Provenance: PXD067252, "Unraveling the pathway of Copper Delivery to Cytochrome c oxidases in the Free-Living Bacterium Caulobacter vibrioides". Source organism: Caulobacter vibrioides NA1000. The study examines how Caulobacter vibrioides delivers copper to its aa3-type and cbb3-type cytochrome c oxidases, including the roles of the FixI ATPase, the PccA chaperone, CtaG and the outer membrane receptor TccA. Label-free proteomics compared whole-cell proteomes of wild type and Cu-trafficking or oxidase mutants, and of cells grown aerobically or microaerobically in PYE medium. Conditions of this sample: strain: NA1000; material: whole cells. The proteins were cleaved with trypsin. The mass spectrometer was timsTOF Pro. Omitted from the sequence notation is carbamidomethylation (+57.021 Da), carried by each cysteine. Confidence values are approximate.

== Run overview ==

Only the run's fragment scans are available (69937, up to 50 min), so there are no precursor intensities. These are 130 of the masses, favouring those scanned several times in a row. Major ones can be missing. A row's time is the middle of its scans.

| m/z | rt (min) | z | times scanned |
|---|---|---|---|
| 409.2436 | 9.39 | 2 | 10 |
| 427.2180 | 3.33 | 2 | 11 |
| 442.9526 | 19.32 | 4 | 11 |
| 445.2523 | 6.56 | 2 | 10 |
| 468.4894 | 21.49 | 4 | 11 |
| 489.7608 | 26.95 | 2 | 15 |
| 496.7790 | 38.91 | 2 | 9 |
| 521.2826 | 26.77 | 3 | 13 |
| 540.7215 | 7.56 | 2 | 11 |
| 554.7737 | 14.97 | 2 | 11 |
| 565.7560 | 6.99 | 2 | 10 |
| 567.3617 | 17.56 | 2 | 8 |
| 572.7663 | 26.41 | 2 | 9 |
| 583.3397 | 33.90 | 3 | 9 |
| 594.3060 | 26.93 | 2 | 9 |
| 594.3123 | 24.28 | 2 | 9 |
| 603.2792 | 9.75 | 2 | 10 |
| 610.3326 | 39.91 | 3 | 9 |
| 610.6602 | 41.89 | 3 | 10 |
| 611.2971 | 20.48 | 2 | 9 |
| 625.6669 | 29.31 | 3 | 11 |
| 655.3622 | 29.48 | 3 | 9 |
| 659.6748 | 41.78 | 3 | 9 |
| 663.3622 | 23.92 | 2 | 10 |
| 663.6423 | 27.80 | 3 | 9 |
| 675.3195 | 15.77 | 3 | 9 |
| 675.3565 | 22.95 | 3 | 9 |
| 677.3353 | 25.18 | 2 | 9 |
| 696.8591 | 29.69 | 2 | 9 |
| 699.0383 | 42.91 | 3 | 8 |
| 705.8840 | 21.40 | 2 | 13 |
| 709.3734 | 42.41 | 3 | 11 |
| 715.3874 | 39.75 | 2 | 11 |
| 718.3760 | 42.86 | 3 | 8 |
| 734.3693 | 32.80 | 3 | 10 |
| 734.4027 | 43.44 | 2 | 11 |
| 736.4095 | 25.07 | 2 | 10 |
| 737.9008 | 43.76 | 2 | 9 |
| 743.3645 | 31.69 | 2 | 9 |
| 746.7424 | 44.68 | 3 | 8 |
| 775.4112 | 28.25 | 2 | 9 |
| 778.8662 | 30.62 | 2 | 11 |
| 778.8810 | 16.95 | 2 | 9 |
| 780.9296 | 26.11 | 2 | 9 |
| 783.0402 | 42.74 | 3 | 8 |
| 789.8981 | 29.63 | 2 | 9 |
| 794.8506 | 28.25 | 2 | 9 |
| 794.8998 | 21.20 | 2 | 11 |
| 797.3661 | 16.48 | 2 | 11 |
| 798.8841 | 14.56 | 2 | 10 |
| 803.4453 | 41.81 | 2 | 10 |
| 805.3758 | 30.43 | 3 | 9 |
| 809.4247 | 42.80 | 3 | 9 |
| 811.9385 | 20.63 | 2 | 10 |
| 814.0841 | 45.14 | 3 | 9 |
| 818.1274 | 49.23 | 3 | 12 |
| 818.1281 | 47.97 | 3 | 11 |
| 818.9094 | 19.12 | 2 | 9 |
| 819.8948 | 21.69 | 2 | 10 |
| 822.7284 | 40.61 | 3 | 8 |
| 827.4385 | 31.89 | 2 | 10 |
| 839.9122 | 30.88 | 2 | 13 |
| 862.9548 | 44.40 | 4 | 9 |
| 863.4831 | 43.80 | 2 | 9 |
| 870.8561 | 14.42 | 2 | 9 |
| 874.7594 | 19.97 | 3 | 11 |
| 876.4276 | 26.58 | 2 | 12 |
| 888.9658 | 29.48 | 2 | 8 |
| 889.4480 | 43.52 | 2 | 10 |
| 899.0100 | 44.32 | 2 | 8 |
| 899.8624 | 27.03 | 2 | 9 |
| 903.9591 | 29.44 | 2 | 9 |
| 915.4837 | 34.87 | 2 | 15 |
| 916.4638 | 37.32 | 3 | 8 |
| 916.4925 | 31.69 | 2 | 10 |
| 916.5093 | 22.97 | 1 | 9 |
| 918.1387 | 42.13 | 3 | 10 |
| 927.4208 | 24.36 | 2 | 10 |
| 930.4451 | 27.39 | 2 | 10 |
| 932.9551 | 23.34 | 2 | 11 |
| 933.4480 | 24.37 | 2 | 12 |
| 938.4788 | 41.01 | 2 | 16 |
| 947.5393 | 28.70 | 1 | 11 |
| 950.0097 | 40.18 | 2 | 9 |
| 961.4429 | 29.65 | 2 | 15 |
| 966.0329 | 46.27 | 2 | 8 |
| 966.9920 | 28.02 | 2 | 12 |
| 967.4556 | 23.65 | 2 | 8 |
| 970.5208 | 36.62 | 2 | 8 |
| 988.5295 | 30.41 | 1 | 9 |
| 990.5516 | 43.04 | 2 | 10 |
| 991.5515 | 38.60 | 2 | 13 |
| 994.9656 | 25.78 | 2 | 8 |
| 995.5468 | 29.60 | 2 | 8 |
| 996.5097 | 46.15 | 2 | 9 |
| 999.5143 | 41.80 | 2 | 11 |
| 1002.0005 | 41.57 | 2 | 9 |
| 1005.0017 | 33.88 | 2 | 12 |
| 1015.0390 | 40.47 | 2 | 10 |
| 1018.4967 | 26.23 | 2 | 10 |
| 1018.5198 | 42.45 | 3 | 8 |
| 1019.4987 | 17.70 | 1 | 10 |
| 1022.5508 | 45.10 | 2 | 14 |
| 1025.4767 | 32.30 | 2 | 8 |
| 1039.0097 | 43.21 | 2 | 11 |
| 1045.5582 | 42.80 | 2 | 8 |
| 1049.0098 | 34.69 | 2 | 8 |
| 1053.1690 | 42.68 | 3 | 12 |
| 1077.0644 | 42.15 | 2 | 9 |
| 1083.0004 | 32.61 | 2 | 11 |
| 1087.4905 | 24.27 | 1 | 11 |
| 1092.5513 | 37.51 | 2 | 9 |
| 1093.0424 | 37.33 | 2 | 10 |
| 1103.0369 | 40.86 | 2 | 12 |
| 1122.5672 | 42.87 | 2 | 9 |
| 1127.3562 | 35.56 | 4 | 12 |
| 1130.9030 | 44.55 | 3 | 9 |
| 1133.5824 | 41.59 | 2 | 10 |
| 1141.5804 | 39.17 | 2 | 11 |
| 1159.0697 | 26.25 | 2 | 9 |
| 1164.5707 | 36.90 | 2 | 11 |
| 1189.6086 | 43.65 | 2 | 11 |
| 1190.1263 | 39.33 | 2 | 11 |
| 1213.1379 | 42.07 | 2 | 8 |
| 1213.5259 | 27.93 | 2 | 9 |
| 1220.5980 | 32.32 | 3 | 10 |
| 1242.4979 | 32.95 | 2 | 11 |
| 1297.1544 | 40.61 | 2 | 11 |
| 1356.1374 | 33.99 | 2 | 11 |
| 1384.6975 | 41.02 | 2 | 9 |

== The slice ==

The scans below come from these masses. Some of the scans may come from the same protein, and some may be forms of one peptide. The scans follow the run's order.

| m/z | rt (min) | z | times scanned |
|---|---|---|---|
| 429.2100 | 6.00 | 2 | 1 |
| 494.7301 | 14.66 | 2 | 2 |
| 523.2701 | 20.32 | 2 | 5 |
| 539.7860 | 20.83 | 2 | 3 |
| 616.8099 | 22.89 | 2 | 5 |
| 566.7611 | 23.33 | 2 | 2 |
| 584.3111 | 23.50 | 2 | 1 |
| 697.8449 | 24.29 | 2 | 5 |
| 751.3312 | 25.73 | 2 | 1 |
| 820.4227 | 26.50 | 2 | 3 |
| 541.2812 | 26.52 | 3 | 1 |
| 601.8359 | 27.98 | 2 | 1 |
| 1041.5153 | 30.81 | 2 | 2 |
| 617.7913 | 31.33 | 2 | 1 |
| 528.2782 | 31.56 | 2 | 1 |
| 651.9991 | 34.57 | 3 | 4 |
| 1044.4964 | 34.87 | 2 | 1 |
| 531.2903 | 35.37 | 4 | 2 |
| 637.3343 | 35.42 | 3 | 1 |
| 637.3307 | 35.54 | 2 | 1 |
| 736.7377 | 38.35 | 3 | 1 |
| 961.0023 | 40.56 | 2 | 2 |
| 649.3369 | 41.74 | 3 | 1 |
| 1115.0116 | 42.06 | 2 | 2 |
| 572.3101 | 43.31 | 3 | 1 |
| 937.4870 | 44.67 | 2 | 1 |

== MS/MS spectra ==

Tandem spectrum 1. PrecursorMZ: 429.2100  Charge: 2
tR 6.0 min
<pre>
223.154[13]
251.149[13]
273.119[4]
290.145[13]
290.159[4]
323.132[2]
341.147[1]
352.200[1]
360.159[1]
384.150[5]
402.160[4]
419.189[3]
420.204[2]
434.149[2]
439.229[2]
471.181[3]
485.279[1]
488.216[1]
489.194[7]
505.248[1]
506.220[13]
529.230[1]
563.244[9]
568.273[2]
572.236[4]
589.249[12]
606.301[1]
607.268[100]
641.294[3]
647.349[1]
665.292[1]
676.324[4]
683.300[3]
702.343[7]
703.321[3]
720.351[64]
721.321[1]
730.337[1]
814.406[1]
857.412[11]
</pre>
Candidate: HLTSEDR [99%]
Protein: Carboxypeptidase G2 (CCNA_01677, A0A0H3C8N3)
Peak assignments:
m/z 223.154: a2
m/z 251.149: b2
m/z 273.119: y2-NH3
m/z 290.145: y2
m/z 352.200: b3
m/z 402.160: y3-NH3
m/z 419.189: y3
m/z 420.204: p-H2O^2
m/z 439.229: b4
m/z 488.216: y4-H2O
m/z 489.194: y4-NH3
m/z 506.220: y4
m/z 568.273: b5
m/z 589.249: y5-H2O
m/z 607.268: y5
m/z 665.292: b6-H2O
m/z 683.300: b6
m/z 702.343: y6-H2O
m/z 703.321: y6-NH3
m/z 720.351: y6
m/z 857.412: p

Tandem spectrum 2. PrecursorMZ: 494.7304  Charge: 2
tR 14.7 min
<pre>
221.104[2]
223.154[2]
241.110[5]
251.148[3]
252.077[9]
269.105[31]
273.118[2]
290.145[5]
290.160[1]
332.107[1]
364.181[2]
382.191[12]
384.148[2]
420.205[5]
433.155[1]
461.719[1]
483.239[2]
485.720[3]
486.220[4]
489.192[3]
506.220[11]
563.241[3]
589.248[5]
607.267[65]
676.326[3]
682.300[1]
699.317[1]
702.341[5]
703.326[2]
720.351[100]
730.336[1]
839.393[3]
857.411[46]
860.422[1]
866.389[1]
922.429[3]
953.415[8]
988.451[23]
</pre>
Compared with scan 1, this peptide measures about 131.04 Da heavier. The peaks in common include that scan's y2, y4, y5 and y6. Shifted by that mass: that scan's b2 to 382.191 (b3 here), b3 to 483.239 (b4 here), b5 to 699.317 (b6 here).
Candidate: MHLTSEDR [99%]
Protein: Carboxypeptidase G2 (CCNA_01677, A0A0H3C8N3)
Peak assignments:
m/z 223.154: internal-HL-CO
m/z 241.110: a2
m/z 251.148: internal-HL
m/z 269.105: b2
m/z 273.118: y2-NH3
m/z 290.145: y2
m/z 332.107: internal-SED
m/z 364.181: b3-H2O
m/z 382.191: b3
m/z 420.205: y7-H2O^2
m/z 433.155: internal-TSED
m/z 483.239: b4
m/z 485.720: p-H2O^2
m/z 486.220: p-NH3^2
m/z 489.192: y4-NH3
m/z 506.220: y4
m/z 607.267: y5
m/z 699.317: b6
m/z 702.341: y6-H2O
m/z 703.326: y6-NH3
m/z 720.351: y6
m/z 839.393: y7-H2O
m/z 857.411: y7
m/z 988.451: p

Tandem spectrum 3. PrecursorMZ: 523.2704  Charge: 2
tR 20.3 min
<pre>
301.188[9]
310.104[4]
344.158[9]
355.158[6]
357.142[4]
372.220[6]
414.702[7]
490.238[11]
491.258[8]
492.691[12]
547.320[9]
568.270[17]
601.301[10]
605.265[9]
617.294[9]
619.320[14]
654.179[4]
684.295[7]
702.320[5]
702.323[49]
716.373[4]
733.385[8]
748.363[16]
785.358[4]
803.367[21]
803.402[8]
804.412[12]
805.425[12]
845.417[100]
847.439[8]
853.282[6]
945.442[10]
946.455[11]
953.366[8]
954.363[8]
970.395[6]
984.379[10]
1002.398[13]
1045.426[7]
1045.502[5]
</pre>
Candidate: VTPEQAAAMK [99%]
Protein: N-acyl-L-amino acid amidohydrolase (CCNA_03347, A0A0H3CEN1)
Peak assignments:
m/z 355.158: internal-PEQ
m/z 414.702: y8-NH3^2
m/z 491.258: y5
m/z 568.270: internal-PEQAAA
m/z 619.320: y6
m/z 748.363: y7
m/z 845.417: y8
m/z 946.455: y9

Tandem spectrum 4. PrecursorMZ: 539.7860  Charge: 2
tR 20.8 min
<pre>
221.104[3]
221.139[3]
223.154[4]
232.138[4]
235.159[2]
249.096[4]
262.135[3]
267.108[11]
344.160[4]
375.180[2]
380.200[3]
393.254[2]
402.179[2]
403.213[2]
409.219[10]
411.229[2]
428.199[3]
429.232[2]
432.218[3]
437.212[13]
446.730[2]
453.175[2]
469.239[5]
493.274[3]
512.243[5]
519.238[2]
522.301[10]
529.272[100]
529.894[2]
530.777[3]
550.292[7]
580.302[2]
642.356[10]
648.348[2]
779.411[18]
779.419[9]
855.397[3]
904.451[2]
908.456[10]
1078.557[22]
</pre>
Candidate: GLEHLPAEGR [99%]
Protein: Lysophospholipid acyltransferase (CCNA_03647, A0A0H3CCR3)
Peak assignments:
m/z 232.138: y2
m/z 249.096: internal-EH-H2O
m/z 267.108: internal-EH
m/z 344.160: y3-NH3
m/z 409.219: a4
m/z 432.218: y4
m/z 437.212: b4
m/z 493.274: internal-LEHL
m/z 512.243: y5-NH3
m/z 522.301: a5
m/z 529.272: y5
m/z 530.777: p-H2O^2
m/z 550.292: b5
m/z 642.356: y6
m/z 779.419: y7
m/z 904.451: b9
m/z 908.456: y8
m/z 1078.557: p

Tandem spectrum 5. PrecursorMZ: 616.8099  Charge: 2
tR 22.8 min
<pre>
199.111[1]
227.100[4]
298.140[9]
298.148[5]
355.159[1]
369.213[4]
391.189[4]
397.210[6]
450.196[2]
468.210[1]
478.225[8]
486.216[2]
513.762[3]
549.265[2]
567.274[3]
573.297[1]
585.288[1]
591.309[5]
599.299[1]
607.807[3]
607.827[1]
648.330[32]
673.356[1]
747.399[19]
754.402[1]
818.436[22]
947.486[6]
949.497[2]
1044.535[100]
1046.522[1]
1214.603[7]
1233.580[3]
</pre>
Candidate: STPEAVGLSSER [99%]
Protein: Beta-lactamase family protein (CCNA_03294, A0A0H3CB89)
Peak assignments:
m/z 298.140: internal-PEA
m/z 391.189: y3
m/z 397.210: internal-PEAV
m/z 468.210: b5-H2O
m/z 478.225: y4
m/z 486.216: b5
m/z 513.762: y10-H2O^2
m/z 567.274: b6-H2O
m/z 573.297: y11^2
m/z 585.288: b6
m/z 591.309: y5
m/z 607.807: p-H2O^2
m/z 648.330: y6
m/z 747.399: y7
m/z 818.436: y8
m/z 947.486: y9
m/z 1044.535: y10

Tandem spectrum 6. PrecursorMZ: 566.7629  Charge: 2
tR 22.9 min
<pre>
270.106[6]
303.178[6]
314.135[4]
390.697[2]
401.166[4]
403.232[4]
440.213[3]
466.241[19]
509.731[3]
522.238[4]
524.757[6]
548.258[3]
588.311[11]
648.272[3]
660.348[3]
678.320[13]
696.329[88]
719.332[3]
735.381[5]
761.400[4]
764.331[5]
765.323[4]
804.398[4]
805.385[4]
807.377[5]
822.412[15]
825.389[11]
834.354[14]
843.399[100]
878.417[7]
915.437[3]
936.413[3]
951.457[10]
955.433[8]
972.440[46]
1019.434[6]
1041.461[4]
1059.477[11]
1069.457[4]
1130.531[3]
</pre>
Candidate: unknown
A peptide near this m/z would explain some peaks: ASEFETYGAR, charge 2, m/z 565.76; its peaks: y3 303.178, y4 466.241, y6 696.329, y7 843.399, y8 972.440, y9 1059.477

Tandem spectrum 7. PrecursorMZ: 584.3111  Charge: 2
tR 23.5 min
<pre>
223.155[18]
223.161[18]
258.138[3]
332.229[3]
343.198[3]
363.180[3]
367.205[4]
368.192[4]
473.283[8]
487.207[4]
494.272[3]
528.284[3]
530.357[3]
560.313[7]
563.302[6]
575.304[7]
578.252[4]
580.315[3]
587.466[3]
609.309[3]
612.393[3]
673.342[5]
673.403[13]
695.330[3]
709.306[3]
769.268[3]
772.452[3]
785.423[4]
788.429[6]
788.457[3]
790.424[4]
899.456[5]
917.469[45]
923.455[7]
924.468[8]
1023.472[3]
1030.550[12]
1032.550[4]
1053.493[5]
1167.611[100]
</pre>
Candidate: HLEDLSAQVR [99%]
Protein: Sugar fermentation stimulation protein homolog (sfsA, B8H0Z4)
Peak assignments:
m/z 223.155: a2
m/z 473.283: y4
m/z 560.313: y5
m/z 575.304: p-H2O^2
m/z 673.403: y6
m/z 695.330: b6
m/z 788.429: y7
m/z 899.456: y8-H2O
m/z 917.469: y8
m/z 1030.550: y9
m/z 1167.611: p

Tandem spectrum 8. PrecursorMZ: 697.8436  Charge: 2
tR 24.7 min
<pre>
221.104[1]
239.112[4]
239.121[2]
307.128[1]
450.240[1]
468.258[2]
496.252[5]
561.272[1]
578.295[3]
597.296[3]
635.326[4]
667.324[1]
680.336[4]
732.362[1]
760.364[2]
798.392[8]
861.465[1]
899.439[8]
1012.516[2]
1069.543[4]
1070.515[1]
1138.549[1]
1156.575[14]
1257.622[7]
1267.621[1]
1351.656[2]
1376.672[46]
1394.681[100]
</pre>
Candidate: HTSGLTYGFQQR [99%]
Protein: Beta-lactamase family protein (CCNA_03294, A0A0H3CB89)
Peak assignments:
m/z 221.104: b2-H2O
m/z 239.112: b2
m/z 468.258: a5
m/z 496.252: b5
m/z 561.272: y4-NH3
m/z 578.295: y4
m/z 597.296: b6
m/z 635.326: y5
m/z 732.362: a7
m/z 760.364: b7
m/z 798.392: y6
m/z 899.439: y7
m/z 1012.516: y8
m/z 1069.543: y9
m/z 1138.549: y10-H2O
m/z 1156.575: y10
m/z 1257.622: y11
m/z 1394.681: p

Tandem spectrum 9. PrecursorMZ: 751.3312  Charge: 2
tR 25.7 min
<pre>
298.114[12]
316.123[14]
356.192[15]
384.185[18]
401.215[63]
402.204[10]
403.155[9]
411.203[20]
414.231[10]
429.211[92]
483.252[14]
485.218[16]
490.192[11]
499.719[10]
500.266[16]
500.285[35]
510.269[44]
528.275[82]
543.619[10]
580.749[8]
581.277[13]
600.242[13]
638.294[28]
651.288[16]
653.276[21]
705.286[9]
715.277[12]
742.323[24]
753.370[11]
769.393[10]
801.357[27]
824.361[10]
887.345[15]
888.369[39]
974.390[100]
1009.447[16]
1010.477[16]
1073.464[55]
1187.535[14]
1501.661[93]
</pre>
Candidate: SGGGGLVSTADDYM(+15.99)R [99%]
Protein: Beta-lactamase family protein (CCNA_03294, A0A0H3CB89)
Peak assignments:
m/z 298.114: b5-H2O
m/z 316.123: b5
m/z 401.215: a6
m/z 411.203: b6-H2O
m/z 429.211: b6
m/z 485.218: y3
m/z 500.285: a7
m/z 510.269: b7-H2O
m/z 528.275: b7
m/z 600.242: y4
m/z 715.277: y5
m/z 742.323: p-H2O^2
m/z 769.393: b10-H2O
m/z 887.345: y7
m/z 974.390: y8
m/z 1073.464: y9
m/z 1501.661: p

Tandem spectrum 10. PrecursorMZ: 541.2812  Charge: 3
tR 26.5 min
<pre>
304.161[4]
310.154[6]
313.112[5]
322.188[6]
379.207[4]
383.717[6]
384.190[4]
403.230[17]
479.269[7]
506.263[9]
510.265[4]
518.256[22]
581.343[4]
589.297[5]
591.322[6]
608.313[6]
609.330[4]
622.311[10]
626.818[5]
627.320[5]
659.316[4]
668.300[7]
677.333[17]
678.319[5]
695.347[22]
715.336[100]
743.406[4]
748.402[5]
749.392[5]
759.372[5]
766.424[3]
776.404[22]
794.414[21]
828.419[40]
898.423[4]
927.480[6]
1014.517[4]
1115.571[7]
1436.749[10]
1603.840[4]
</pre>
Candidate: GQLAHTSVLGS(-18.01)ADVER [90%]
Protein: Beta-lactamase family protein (CCNA_03294, A0A0H3CB89)
Peak assignments:
m/z 304.161: y2
m/z 313.112: internal-GS(-18.01)AD
m/z 322.188: internal-LAH
m/z 403.230: y3
m/z 518.256: y4
m/z 589.297: y5
m/z 608.313: b6
m/z 626.818: y12^2
m/z 627.320: y12^2 isotope
m/z 677.333: b7-H2O
m/z 678.319: b7-NH3
m/z 695.347: b7
m/z 715.336: y7
m/z 766.424: a8
m/z 776.404: b8-H2O
m/z 794.414: b8
m/z 828.419: y8
m/z 927.480: y9
m/z 1014.517: y10
m/z 1115.571: y11
m/z 1436.749: y14

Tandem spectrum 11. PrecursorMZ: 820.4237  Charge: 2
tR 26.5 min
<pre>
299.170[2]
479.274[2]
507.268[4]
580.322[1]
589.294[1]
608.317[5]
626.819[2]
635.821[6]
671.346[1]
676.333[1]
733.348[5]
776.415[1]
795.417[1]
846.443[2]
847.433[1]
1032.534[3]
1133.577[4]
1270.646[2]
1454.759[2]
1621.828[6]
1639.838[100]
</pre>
Compared with scan 10, the neutral mass is about 18.01 Da heavier. Recurring here: scan 10's b6 and y5. Shifted by that mass, divided by the ion's charge: that scan's y7 to 733.348, y8 to 846.443, y10 to 1032.534, y11 to 1133.577, y12^2 to 635.821.
Candidate: GQLAHTSVLGSADVER [99%]
Protein: Beta-lactamase family protein (CCNA_03294, A0A0H3CB89)
Peak assignments:
m/z 299.170: b3
m/z 479.274: a5
m/z 507.268: b5
m/z 580.322: a6
m/z 589.294: y5
m/z 608.317: b6
m/z 626.819: y12-H2O^2
m/z 635.821: y12^2
m/z 671.346: y13^2
m/z 676.333: y6
m/z 733.348: y7
m/z 776.415: b8-H2O
m/z 846.443: y8
m/z 1032.534: y10
m/z 1133.577: y11
m/z 1270.646: y12
m/z 1454.759: y14
m/z 1639.838: p

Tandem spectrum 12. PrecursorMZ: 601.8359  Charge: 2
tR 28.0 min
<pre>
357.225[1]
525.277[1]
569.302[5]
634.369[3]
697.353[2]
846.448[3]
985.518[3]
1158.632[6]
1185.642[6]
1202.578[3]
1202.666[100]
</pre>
Candidate: TVRPDQLAFR [90%]
Protein: N-acyl-L-amino acid amidohydrolase (CCNA_03347, A0A0H3CEN1)
Peak assignments:
m/z 357.225: b3
m/z 569.302: b5
m/z 634.369: y5
m/z 846.448: y7
m/z 985.518: y8-NH3
m/z 1202.666: p

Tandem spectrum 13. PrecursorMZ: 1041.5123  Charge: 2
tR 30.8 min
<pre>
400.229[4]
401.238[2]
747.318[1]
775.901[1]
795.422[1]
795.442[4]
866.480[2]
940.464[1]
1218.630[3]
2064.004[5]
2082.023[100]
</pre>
Candidate: TTCVATMVSAGHAPNALPQR [90%]
Protein: N-acyl-L-amino acid amidohydrolase (CCNA_03347, A0A0H3CEN1)
Peak assignments:
m/z 400.229: y3
m/z 747.318: b7-H2O
m/z 795.442: y7
m/z 866.480: y8
m/z 940.464: y18^2
m/z 1218.630: y12
m/z 2082.023: p

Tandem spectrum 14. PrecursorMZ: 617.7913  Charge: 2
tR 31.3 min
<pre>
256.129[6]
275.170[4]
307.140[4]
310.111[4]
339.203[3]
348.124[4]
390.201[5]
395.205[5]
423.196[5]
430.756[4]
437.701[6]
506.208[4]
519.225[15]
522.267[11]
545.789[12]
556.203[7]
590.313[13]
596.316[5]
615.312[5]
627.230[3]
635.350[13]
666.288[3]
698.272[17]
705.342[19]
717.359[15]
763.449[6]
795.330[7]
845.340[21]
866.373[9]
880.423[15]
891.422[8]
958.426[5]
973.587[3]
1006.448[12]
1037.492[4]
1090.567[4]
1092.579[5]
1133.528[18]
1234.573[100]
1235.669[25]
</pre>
Candidate: TPGLAEFPDCK [90%]
Protein: Sugar fermentation stimulation protein homolog (sfsA, B8H0Z4)
Peak assignments:
m/z 256.129: b3
m/z 307.140: y2
m/z 519.225: y4
m/z 666.288: y5
m/z 795.330: y6
m/z 866.373: y7
m/z 1133.528: y10
m/z 1234.573: p
Looks chimeric with: HGDIVLKPLYGGGGSGVAR, charge 3, m/z 618.34; its peaks: b3 310.111, b4 423.196, b5 522.267, b6 635.350, y9 717.359, b7 763.449, y10 880.423, b9 973.587, y12 1090.567

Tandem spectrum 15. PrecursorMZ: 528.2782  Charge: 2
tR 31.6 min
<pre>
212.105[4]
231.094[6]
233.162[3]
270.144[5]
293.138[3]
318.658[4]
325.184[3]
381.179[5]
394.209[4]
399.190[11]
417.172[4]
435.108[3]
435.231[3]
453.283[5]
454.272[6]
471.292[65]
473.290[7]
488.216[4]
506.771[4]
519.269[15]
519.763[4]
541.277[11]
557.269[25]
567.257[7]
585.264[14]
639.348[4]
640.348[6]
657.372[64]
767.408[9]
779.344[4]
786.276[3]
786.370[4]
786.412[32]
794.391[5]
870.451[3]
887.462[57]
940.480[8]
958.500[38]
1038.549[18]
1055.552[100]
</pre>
Candidate: not identified

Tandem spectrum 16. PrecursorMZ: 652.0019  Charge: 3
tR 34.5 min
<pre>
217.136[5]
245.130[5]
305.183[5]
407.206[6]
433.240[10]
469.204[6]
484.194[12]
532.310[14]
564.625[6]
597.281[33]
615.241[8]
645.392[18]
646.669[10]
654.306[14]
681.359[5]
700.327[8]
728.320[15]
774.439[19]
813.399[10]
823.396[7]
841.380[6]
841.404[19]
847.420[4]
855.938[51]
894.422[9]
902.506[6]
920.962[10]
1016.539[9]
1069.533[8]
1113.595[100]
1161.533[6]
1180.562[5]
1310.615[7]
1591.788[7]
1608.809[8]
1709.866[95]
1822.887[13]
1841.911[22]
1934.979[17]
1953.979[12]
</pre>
Candidate: LMTMNHIPGGQELVQASK [50%] or LMTMNHLPGGQELVQASK [50%]
These differ only by I and L, which have the same mass.
Protein: Beta-lactamase family protein (CCNA_03294, A0A0H3CB89)
Peak assignments under the best match:
m/z 217.136: a2
m/z 245.130: b2
m/z 305.183: y3
m/z 433.240: y4
m/z 469.204: internal-PGGQE
m/z 532.310: y5
m/z 645.392: y6
m/z 700.327: a6
m/z 728.320: b6
m/z 774.439: y7
m/z 823.396: b7-H2O
m/z 841.404: b7
m/z 902.506: y8
m/z 920.962: y17^2
m/z 1016.539: y10
m/z 1113.595: y11
m/z 1180.562: b11
m/z 1591.788: y15-NH3
m/z 1608.809: y15
m/z 1709.866: y16
m/z 1822.887: y17-H2O
m/z 1953.979: p

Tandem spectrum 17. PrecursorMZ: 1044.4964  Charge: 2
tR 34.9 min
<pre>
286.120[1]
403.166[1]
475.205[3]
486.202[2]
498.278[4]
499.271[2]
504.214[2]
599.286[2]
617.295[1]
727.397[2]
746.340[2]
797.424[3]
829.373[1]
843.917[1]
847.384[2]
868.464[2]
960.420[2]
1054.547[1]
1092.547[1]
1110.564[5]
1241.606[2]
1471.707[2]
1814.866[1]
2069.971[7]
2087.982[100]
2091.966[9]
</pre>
Candidate: AMAETIETMGGQAALDHVSR [99%]
Protein: Lysophospholipid acyltransferase (CCNA_03647, A0A0H3CCR3)
Peak assignments:
m/z 403.166: b4
m/z 486.202: b5-H2O
m/z 498.278: y4
m/z 504.214: b5
m/z 599.286: b6-H2O
m/z 617.295: b6
m/z 746.340: b7
m/z 797.424: y7
m/z 829.373: b8-H2O
m/z 847.384: b8
m/z 868.464: y8
m/z 960.420: b9-H2O
m/z 1092.547: y11-H2O
m/z 1110.564: y11
m/z 1241.606: y12
m/z 1471.707: y14
m/z 1814.866: y17
m/z 2087.982: p

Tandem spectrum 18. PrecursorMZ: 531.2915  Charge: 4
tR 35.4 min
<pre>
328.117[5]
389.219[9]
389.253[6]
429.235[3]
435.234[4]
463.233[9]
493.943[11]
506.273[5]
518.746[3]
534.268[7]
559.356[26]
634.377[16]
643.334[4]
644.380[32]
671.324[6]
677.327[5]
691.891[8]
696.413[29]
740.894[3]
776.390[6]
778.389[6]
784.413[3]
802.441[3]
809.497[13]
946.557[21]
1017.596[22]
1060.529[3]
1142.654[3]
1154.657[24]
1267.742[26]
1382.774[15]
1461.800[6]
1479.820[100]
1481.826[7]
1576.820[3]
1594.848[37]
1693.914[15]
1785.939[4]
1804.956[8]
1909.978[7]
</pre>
Candidate: IVSEVDPDLHAHLHGLITR [99%]
Protein: Carboxypeptidase G2 (CCNA_01677, A0A0H3C8N3)
Peak assignments:
m/z 328.117: internal-DPD
m/z 389.253: y3
m/z 429.235: b4
m/z 463.233: internal-PDLH
m/z 493.943: y13^3
m/z 534.268: internal-PDLHA
m/z 559.356: y5
m/z 634.377: y11^2
m/z 643.334: b6
m/z 671.324: internal-PDLHAH
m/z 691.891: y12^2
m/z 696.413: y6
m/z 809.497: y7
m/z 946.557: y8
m/z 1017.596: y9
m/z 1154.657: y10
m/z 1267.742: y11
m/z 1382.774: y12
m/z 1461.800: y13-H2O
m/z 1479.820: y13
m/z 1576.820: y14-H2O
m/z 1594.848: y14
m/z 1693.914: y15
m/z 1804.956: y16-H2O
m/z 1909.978: y17

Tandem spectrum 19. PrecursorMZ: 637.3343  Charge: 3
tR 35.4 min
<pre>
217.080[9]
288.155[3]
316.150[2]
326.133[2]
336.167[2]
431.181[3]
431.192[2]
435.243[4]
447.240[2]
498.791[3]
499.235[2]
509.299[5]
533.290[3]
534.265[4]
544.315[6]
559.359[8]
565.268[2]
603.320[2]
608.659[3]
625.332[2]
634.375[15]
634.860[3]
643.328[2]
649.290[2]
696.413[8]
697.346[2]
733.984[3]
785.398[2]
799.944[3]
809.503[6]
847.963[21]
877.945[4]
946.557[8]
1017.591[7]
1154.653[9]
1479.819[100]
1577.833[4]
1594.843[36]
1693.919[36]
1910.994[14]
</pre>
Against scan 18, this peptide measures about 212.16 Da lighter. Shared peaks include scan 18's y7, y8, y9, y10, y11^2, y13, y14 and y15. Shifted by that mass: scan 18's b4 to 217.080 (b2 here), b6 to 431.181 (b4 here).
Candidate: SEVDPDLHAHLHGLITR [99%]
Protein: Carboxypeptidase G2 (CCNA_01677, A0A0H3C8N3)
Peak assignments:
m/z 217.080: b2
m/z 288.155: a3
m/z 316.150: b3
m/z 431.181: b4
m/z 509.299: y9^2
m/z 534.265: internal-PDLHA
m/z 559.359: y5
m/z 634.375: y11^2
m/z 696.413: y6
m/z 809.503: y7
m/z 946.557: y8
m/z 1017.591: y9
m/z 1154.653: y10
m/z 1479.819: y13
m/z 1577.833: y14-NH3
m/z 1594.843: y14
m/z 1693.919: y15

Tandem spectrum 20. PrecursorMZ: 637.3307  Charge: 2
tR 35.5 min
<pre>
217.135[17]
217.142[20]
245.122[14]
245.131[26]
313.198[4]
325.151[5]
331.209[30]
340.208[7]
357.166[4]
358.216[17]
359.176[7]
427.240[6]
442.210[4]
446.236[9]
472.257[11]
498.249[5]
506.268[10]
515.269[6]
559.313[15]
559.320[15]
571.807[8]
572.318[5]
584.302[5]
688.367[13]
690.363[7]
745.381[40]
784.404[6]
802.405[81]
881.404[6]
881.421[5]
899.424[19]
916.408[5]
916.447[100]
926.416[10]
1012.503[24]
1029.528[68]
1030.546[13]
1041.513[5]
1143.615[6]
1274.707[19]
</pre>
Candidate: MLLNGGELDGVR [99%]
Protein: Beta-lactamase family protein (CCNA_03294, A0A0H3CB89)
Peak assignments:
m/z 217.135: a2
m/z 245.131: b2
m/z 313.198: y3-H2O
m/z 331.209: y3
m/z 340.208: b3-H2O
m/z 358.216: b3
m/z 446.236: y4
m/z 472.257: b4
m/z 506.268: y10-H2O^2
m/z 515.269: y10^2
m/z 559.320: y5
m/z 571.807: y11^2
m/z 688.367: y6
m/z 745.381: y7
m/z 784.404: y8-H2O
m/z 802.405: y8
m/z 899.424: y9-NH3
m/z 916.447: y9
m/z 926.416: b9-NH3
m/z 1012.503: y10-NH3
m/z 1029.528: y10

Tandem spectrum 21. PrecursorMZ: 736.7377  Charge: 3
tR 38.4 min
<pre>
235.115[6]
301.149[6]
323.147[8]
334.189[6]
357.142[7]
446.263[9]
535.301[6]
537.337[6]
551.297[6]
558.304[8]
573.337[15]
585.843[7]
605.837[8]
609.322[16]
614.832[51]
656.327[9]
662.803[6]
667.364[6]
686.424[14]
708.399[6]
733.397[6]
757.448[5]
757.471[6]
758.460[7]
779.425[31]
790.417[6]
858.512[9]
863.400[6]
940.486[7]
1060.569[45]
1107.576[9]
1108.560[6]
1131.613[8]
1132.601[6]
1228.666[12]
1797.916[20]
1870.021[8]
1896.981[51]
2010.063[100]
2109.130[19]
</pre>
Candidate: VVIVANHPTGIGDGVAVYDALK [90%]
Protein: Lysophospholipid acyltransferase (CCNA_03647, A0A0H3CCR3)
Peak assignments:
m/z 323.147: internal-ANH
m/z 446.263: y4
m/z 609.322: y5
m/z 708.399: y6
m/z 779.425: y7
m/z 940.486: y19-NH3^2
m/z 1107.576: y11
m/z 1797.916: y18
m/z 1896.981: y19
m/z 2010.063: y20
m/z 2109.130: y21

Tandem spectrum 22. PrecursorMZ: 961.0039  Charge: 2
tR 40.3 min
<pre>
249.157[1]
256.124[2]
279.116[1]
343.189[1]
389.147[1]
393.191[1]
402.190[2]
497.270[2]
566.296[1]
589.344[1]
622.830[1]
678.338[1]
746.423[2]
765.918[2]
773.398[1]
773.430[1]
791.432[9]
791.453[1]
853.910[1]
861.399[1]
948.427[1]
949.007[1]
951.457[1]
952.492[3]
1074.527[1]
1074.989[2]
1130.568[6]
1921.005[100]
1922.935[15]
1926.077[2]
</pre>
Candidate: YIDTGKLPCALTQVWR [60%]
Protein: Beta-lactamase family protein (CCNA_03294, A0A0H3CB89), if the peptide is right
Peak assignments:
m/z 249.157: a2
m/z 343.189: y2-H2O
m/z 678.338: b6
m/z 773.430: b7-H2O
m/z 791.432: b7
m/z 952.492: p-NH3^2
m/z 1130.568: y9
m/z 1921.005: p

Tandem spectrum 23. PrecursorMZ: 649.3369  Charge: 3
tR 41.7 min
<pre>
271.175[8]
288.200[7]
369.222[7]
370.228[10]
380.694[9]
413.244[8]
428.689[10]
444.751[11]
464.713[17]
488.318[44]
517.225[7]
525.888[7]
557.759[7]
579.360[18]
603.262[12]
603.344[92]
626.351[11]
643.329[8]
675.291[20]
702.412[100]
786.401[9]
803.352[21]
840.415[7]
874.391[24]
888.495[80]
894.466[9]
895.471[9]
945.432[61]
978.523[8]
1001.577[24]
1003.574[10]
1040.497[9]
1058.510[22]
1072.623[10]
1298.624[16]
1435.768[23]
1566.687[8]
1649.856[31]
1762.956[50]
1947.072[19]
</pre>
Candidate: GTSDDKAQAAIWVDSLIR [99%]
Protein: N-acyl-L-amino acid amidohydrolase (CCNA_03347, A0A0H3CEN1)
Peak assignments:
m/z 271.175: y2-NH3
m/z 288.200: y2
m/z 428.689: b9-H2O^2
m/z 444.751: y7^2
m/z 488.318: y4
m/z 603.344: y5
m/z 643.329: p-H2O^3
m/z 675.291: b7
m/z 702.412: y6
m/z 803.352: b8
m/z 874.391: b9
m/z 888.495: y7
m/z 894.466: y16^2
m/z 945.432: b10
m/z 1001.577: y8
m/z 1040.497: b11-H2O
m/z 1058.510: b11
m/z 1072.623: y9
Looks chimeric with: ALLDVLDTKHDFPLPPR, charge 3, m/z 649.69; its peaks: y3 369.222, y5 579.360, y12 1435.768, y14 1649.856, y15 1762.956

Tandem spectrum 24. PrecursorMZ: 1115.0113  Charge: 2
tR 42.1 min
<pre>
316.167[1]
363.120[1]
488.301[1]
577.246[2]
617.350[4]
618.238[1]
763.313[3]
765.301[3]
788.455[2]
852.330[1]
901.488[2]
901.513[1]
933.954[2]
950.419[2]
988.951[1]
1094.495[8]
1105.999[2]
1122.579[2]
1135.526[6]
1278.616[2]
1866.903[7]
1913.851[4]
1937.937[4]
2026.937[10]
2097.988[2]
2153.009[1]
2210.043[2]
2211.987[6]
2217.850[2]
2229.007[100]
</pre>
Candidate: MALTCGEESEGYNGIEDLLK [90%]
Protein: N-acyl-L-amino acid amidohydrolase (CCNA_03347, A0A0H3CEN1)
Peak assignments:
m/z 316.167: b3
m/z 488.301: y4
m/z 577.246: b5
m/z 617.350: y5
m/z 763.313: b7
m/z 901.488: y8
m/z 1105.999: p-H2O^2
m/z 1913.851: y17
m/z 2026.937: y18
m/z 2097.988: y19
m/z 2229.007: p
Looks chimeric with: CMAPTGFSVAIPDGYEMQVR, charge 2, m/z 1115.01; its peaks: b6 618.238, b7 765.301, y9 1094.495, b11 1135.526, y11 1278.616, y17 1866.903, y18 1937.937

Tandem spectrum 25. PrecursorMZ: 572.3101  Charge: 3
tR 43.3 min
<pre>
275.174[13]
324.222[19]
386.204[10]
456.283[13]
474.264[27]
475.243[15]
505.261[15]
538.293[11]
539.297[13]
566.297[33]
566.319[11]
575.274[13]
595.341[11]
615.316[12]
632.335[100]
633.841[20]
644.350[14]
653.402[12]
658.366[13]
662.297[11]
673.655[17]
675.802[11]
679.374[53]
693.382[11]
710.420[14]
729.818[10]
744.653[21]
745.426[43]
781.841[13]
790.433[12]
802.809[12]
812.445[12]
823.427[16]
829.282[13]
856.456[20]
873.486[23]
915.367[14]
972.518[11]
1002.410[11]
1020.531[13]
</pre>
Candidate: PVSPNAIYQLSAALDR [90%]
Protein: N-acyl-L-amino acid amidohydrolase (CCNA_03347, A0A0H3CEN1)
Peak assignments:
m/z 386.204: y3-NH3
m/z 474.264: y4
m/z 566.297: b6
m/z 566.319: y10-H2O^2
m/z 615.316: y6-NH3
m/z 632.335: y6
m/z 679.374: b7
m/z 745.426: y7
m/z 856.456: y8-NH3
m/z 873.486: y8

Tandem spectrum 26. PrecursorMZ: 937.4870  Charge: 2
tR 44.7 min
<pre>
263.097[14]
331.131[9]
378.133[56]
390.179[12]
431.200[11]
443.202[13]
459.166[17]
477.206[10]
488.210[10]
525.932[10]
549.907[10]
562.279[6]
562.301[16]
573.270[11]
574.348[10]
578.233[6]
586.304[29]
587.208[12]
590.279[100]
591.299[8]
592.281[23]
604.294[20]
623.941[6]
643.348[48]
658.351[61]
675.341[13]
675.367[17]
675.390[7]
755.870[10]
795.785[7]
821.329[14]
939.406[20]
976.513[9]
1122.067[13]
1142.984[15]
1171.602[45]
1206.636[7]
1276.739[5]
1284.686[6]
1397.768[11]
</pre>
Candidate: FDDVLIPVEWVEEKR [90%]
Protein: Lysophospholipid acyltransferase (CCNA_03647, A0A0H3CCR3)
Peak assignments:
m/z 263.097: b2
m/z 586.304: y9^2
m/z 590.279: b5
m/z 1171.602: y9
m/z 1284.686: y10
m/z 1397.768: y11

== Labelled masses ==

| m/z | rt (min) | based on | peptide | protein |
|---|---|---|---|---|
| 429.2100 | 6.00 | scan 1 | HLTSEDR | Carboxypeptidase G2 (A0A0H3C8N3) |
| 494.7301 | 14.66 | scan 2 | MHLTSEDR | Carboxypeptidase G2 (A0A0H3C8N3) |
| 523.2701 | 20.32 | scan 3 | VTPEQAAAMK | N-acyl-L-amino acid amidohydrolase (A0A0H3CEN1) |
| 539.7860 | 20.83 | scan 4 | GLEHLPAEGR | Lysophospholipid acyltransferase (A0A0H3CCR3) |
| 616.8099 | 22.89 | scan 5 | STPEAVGLSSER | Beta-lactamase family protein (A0A0H3CB89) |
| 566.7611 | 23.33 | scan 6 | unknown | - |
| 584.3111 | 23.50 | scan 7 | HLEDLSAQVR | sfsA |
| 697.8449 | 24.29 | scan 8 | HTSGLTYGFQQR | Beta-lactamase family protein (A0A0H3CB89) |
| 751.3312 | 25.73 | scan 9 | SGGGGLVSTADDYM(+15.99)R | Beta-lactamase family protein (A0A0H3CB89) |
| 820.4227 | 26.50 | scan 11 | GQLAHTSVLGSADVER | Beta-lactamase family protein (A0A0H3CB89) |
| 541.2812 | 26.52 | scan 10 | GQLAHTSVLGS(-18.01)ADVER | Beta-lactamase family protein (A0A0H3CB89) |
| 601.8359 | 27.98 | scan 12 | TVRPDQLAFR | N-acyl-L-amino acid amidohydrolase (A0A0H3CEN1) |
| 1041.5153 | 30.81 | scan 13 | TTCVATMVSAGHAPNALPQR | N-acyl-L-amino acid amidohydrolase (A0A0H3CEN1) |
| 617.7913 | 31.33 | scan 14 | TPGLAEFPDCK | sfsA |
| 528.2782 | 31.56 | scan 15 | unknown | - |
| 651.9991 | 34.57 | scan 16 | LMTMNHIPGGQELVQASK (I or L uncertain) | Beta-lactamase family protein (A0A0H3CB89) |
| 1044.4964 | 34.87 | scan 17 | AMAETIETMGGQAALDHVSR | Lysophospholipid acyltransferase (A0A0H3CCR3) |
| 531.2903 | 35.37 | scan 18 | IVSEVDPDLHAHLHGLITR | Carboxypeptidase G2 (A0A0H3C8N3) |
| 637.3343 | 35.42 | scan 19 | SEVDPDLHAHLHGLITR | Carboxypeptidase G2 (A0A0H3C8N3) |
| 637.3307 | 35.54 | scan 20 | MLLNGGELDGVR | Beta-lactamase family protein (A0A0H3CB89) |
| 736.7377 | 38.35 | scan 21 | VVIVANHPTGIGDGVAVYDALK | Lysophospholipid acyltransferase (A0A0H3CCR3) |
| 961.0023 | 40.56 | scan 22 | YIDTGKLPCALTQVWR (uncertain) | Beta-lactamase family protein (A0A0H3CB89), if the peptide is right |
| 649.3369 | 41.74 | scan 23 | GTSDDKAQAAIWVDSLIR | N-acyl-L-amino acid amidohydrolase (A0A0H3CEN1) |
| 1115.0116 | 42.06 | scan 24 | MALTCGEESEGYNGIEDLLK | N-acyl-L-amino acid amidohydrolase (A0A0H3CEN1) |
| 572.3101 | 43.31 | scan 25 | PVSPNAIYQLSAALDR | N-acyl-L-amino acid amidohydrolase (A0A0H3CEN1) |
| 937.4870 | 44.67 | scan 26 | FDDVLIPVEWVEEKR | Lysophospholipid acyltransferase (A0A0H3CCR3) |

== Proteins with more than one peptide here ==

- Scans 1, 2, 18 and 19: 4 peptides of Carboxypeptidase G2 (CCNA_01677, A0A0H3C8N3). These scans cover residues 1-8 and 294-312 of its 414 residues.
- Scans 3, 12, 13, 23, 24 and 25: 6 peptides of N-acyl-L-amino acid amidohydrolase (CCNA_03347, A0A0H3CEN1). These scans cover residues 29-38, 139-156, 170-189, 244-259, 284-293 and 320-339 of its 474 residues.
- Scans 4, 17, 21 and 26: 4 peptides of Lysophospholipid acyltransferase (CCNA_03647, A0A0H3CCR3). These scans cover residues 56-75, 85-116 and 137-151 of its 291 residues.
- Scans 5, 8, 9, 10, 11, 16 and 20: 6 peptides of Beta-lactamase family protein (CCNA_03294, A0A0H3CB89). These scans cover residues 2-13, 42-57, 134-145, 267-281, 285-296 and 305-322 of its 408 residues. Scan 22 may belong here too.
- Scans 7 and 14: 2 peptides of Sugar fermentation stimulation protein homolog (sfsA, B8H0Z4). These scans cover residues 142-152 and 159-168 of its 239 residues.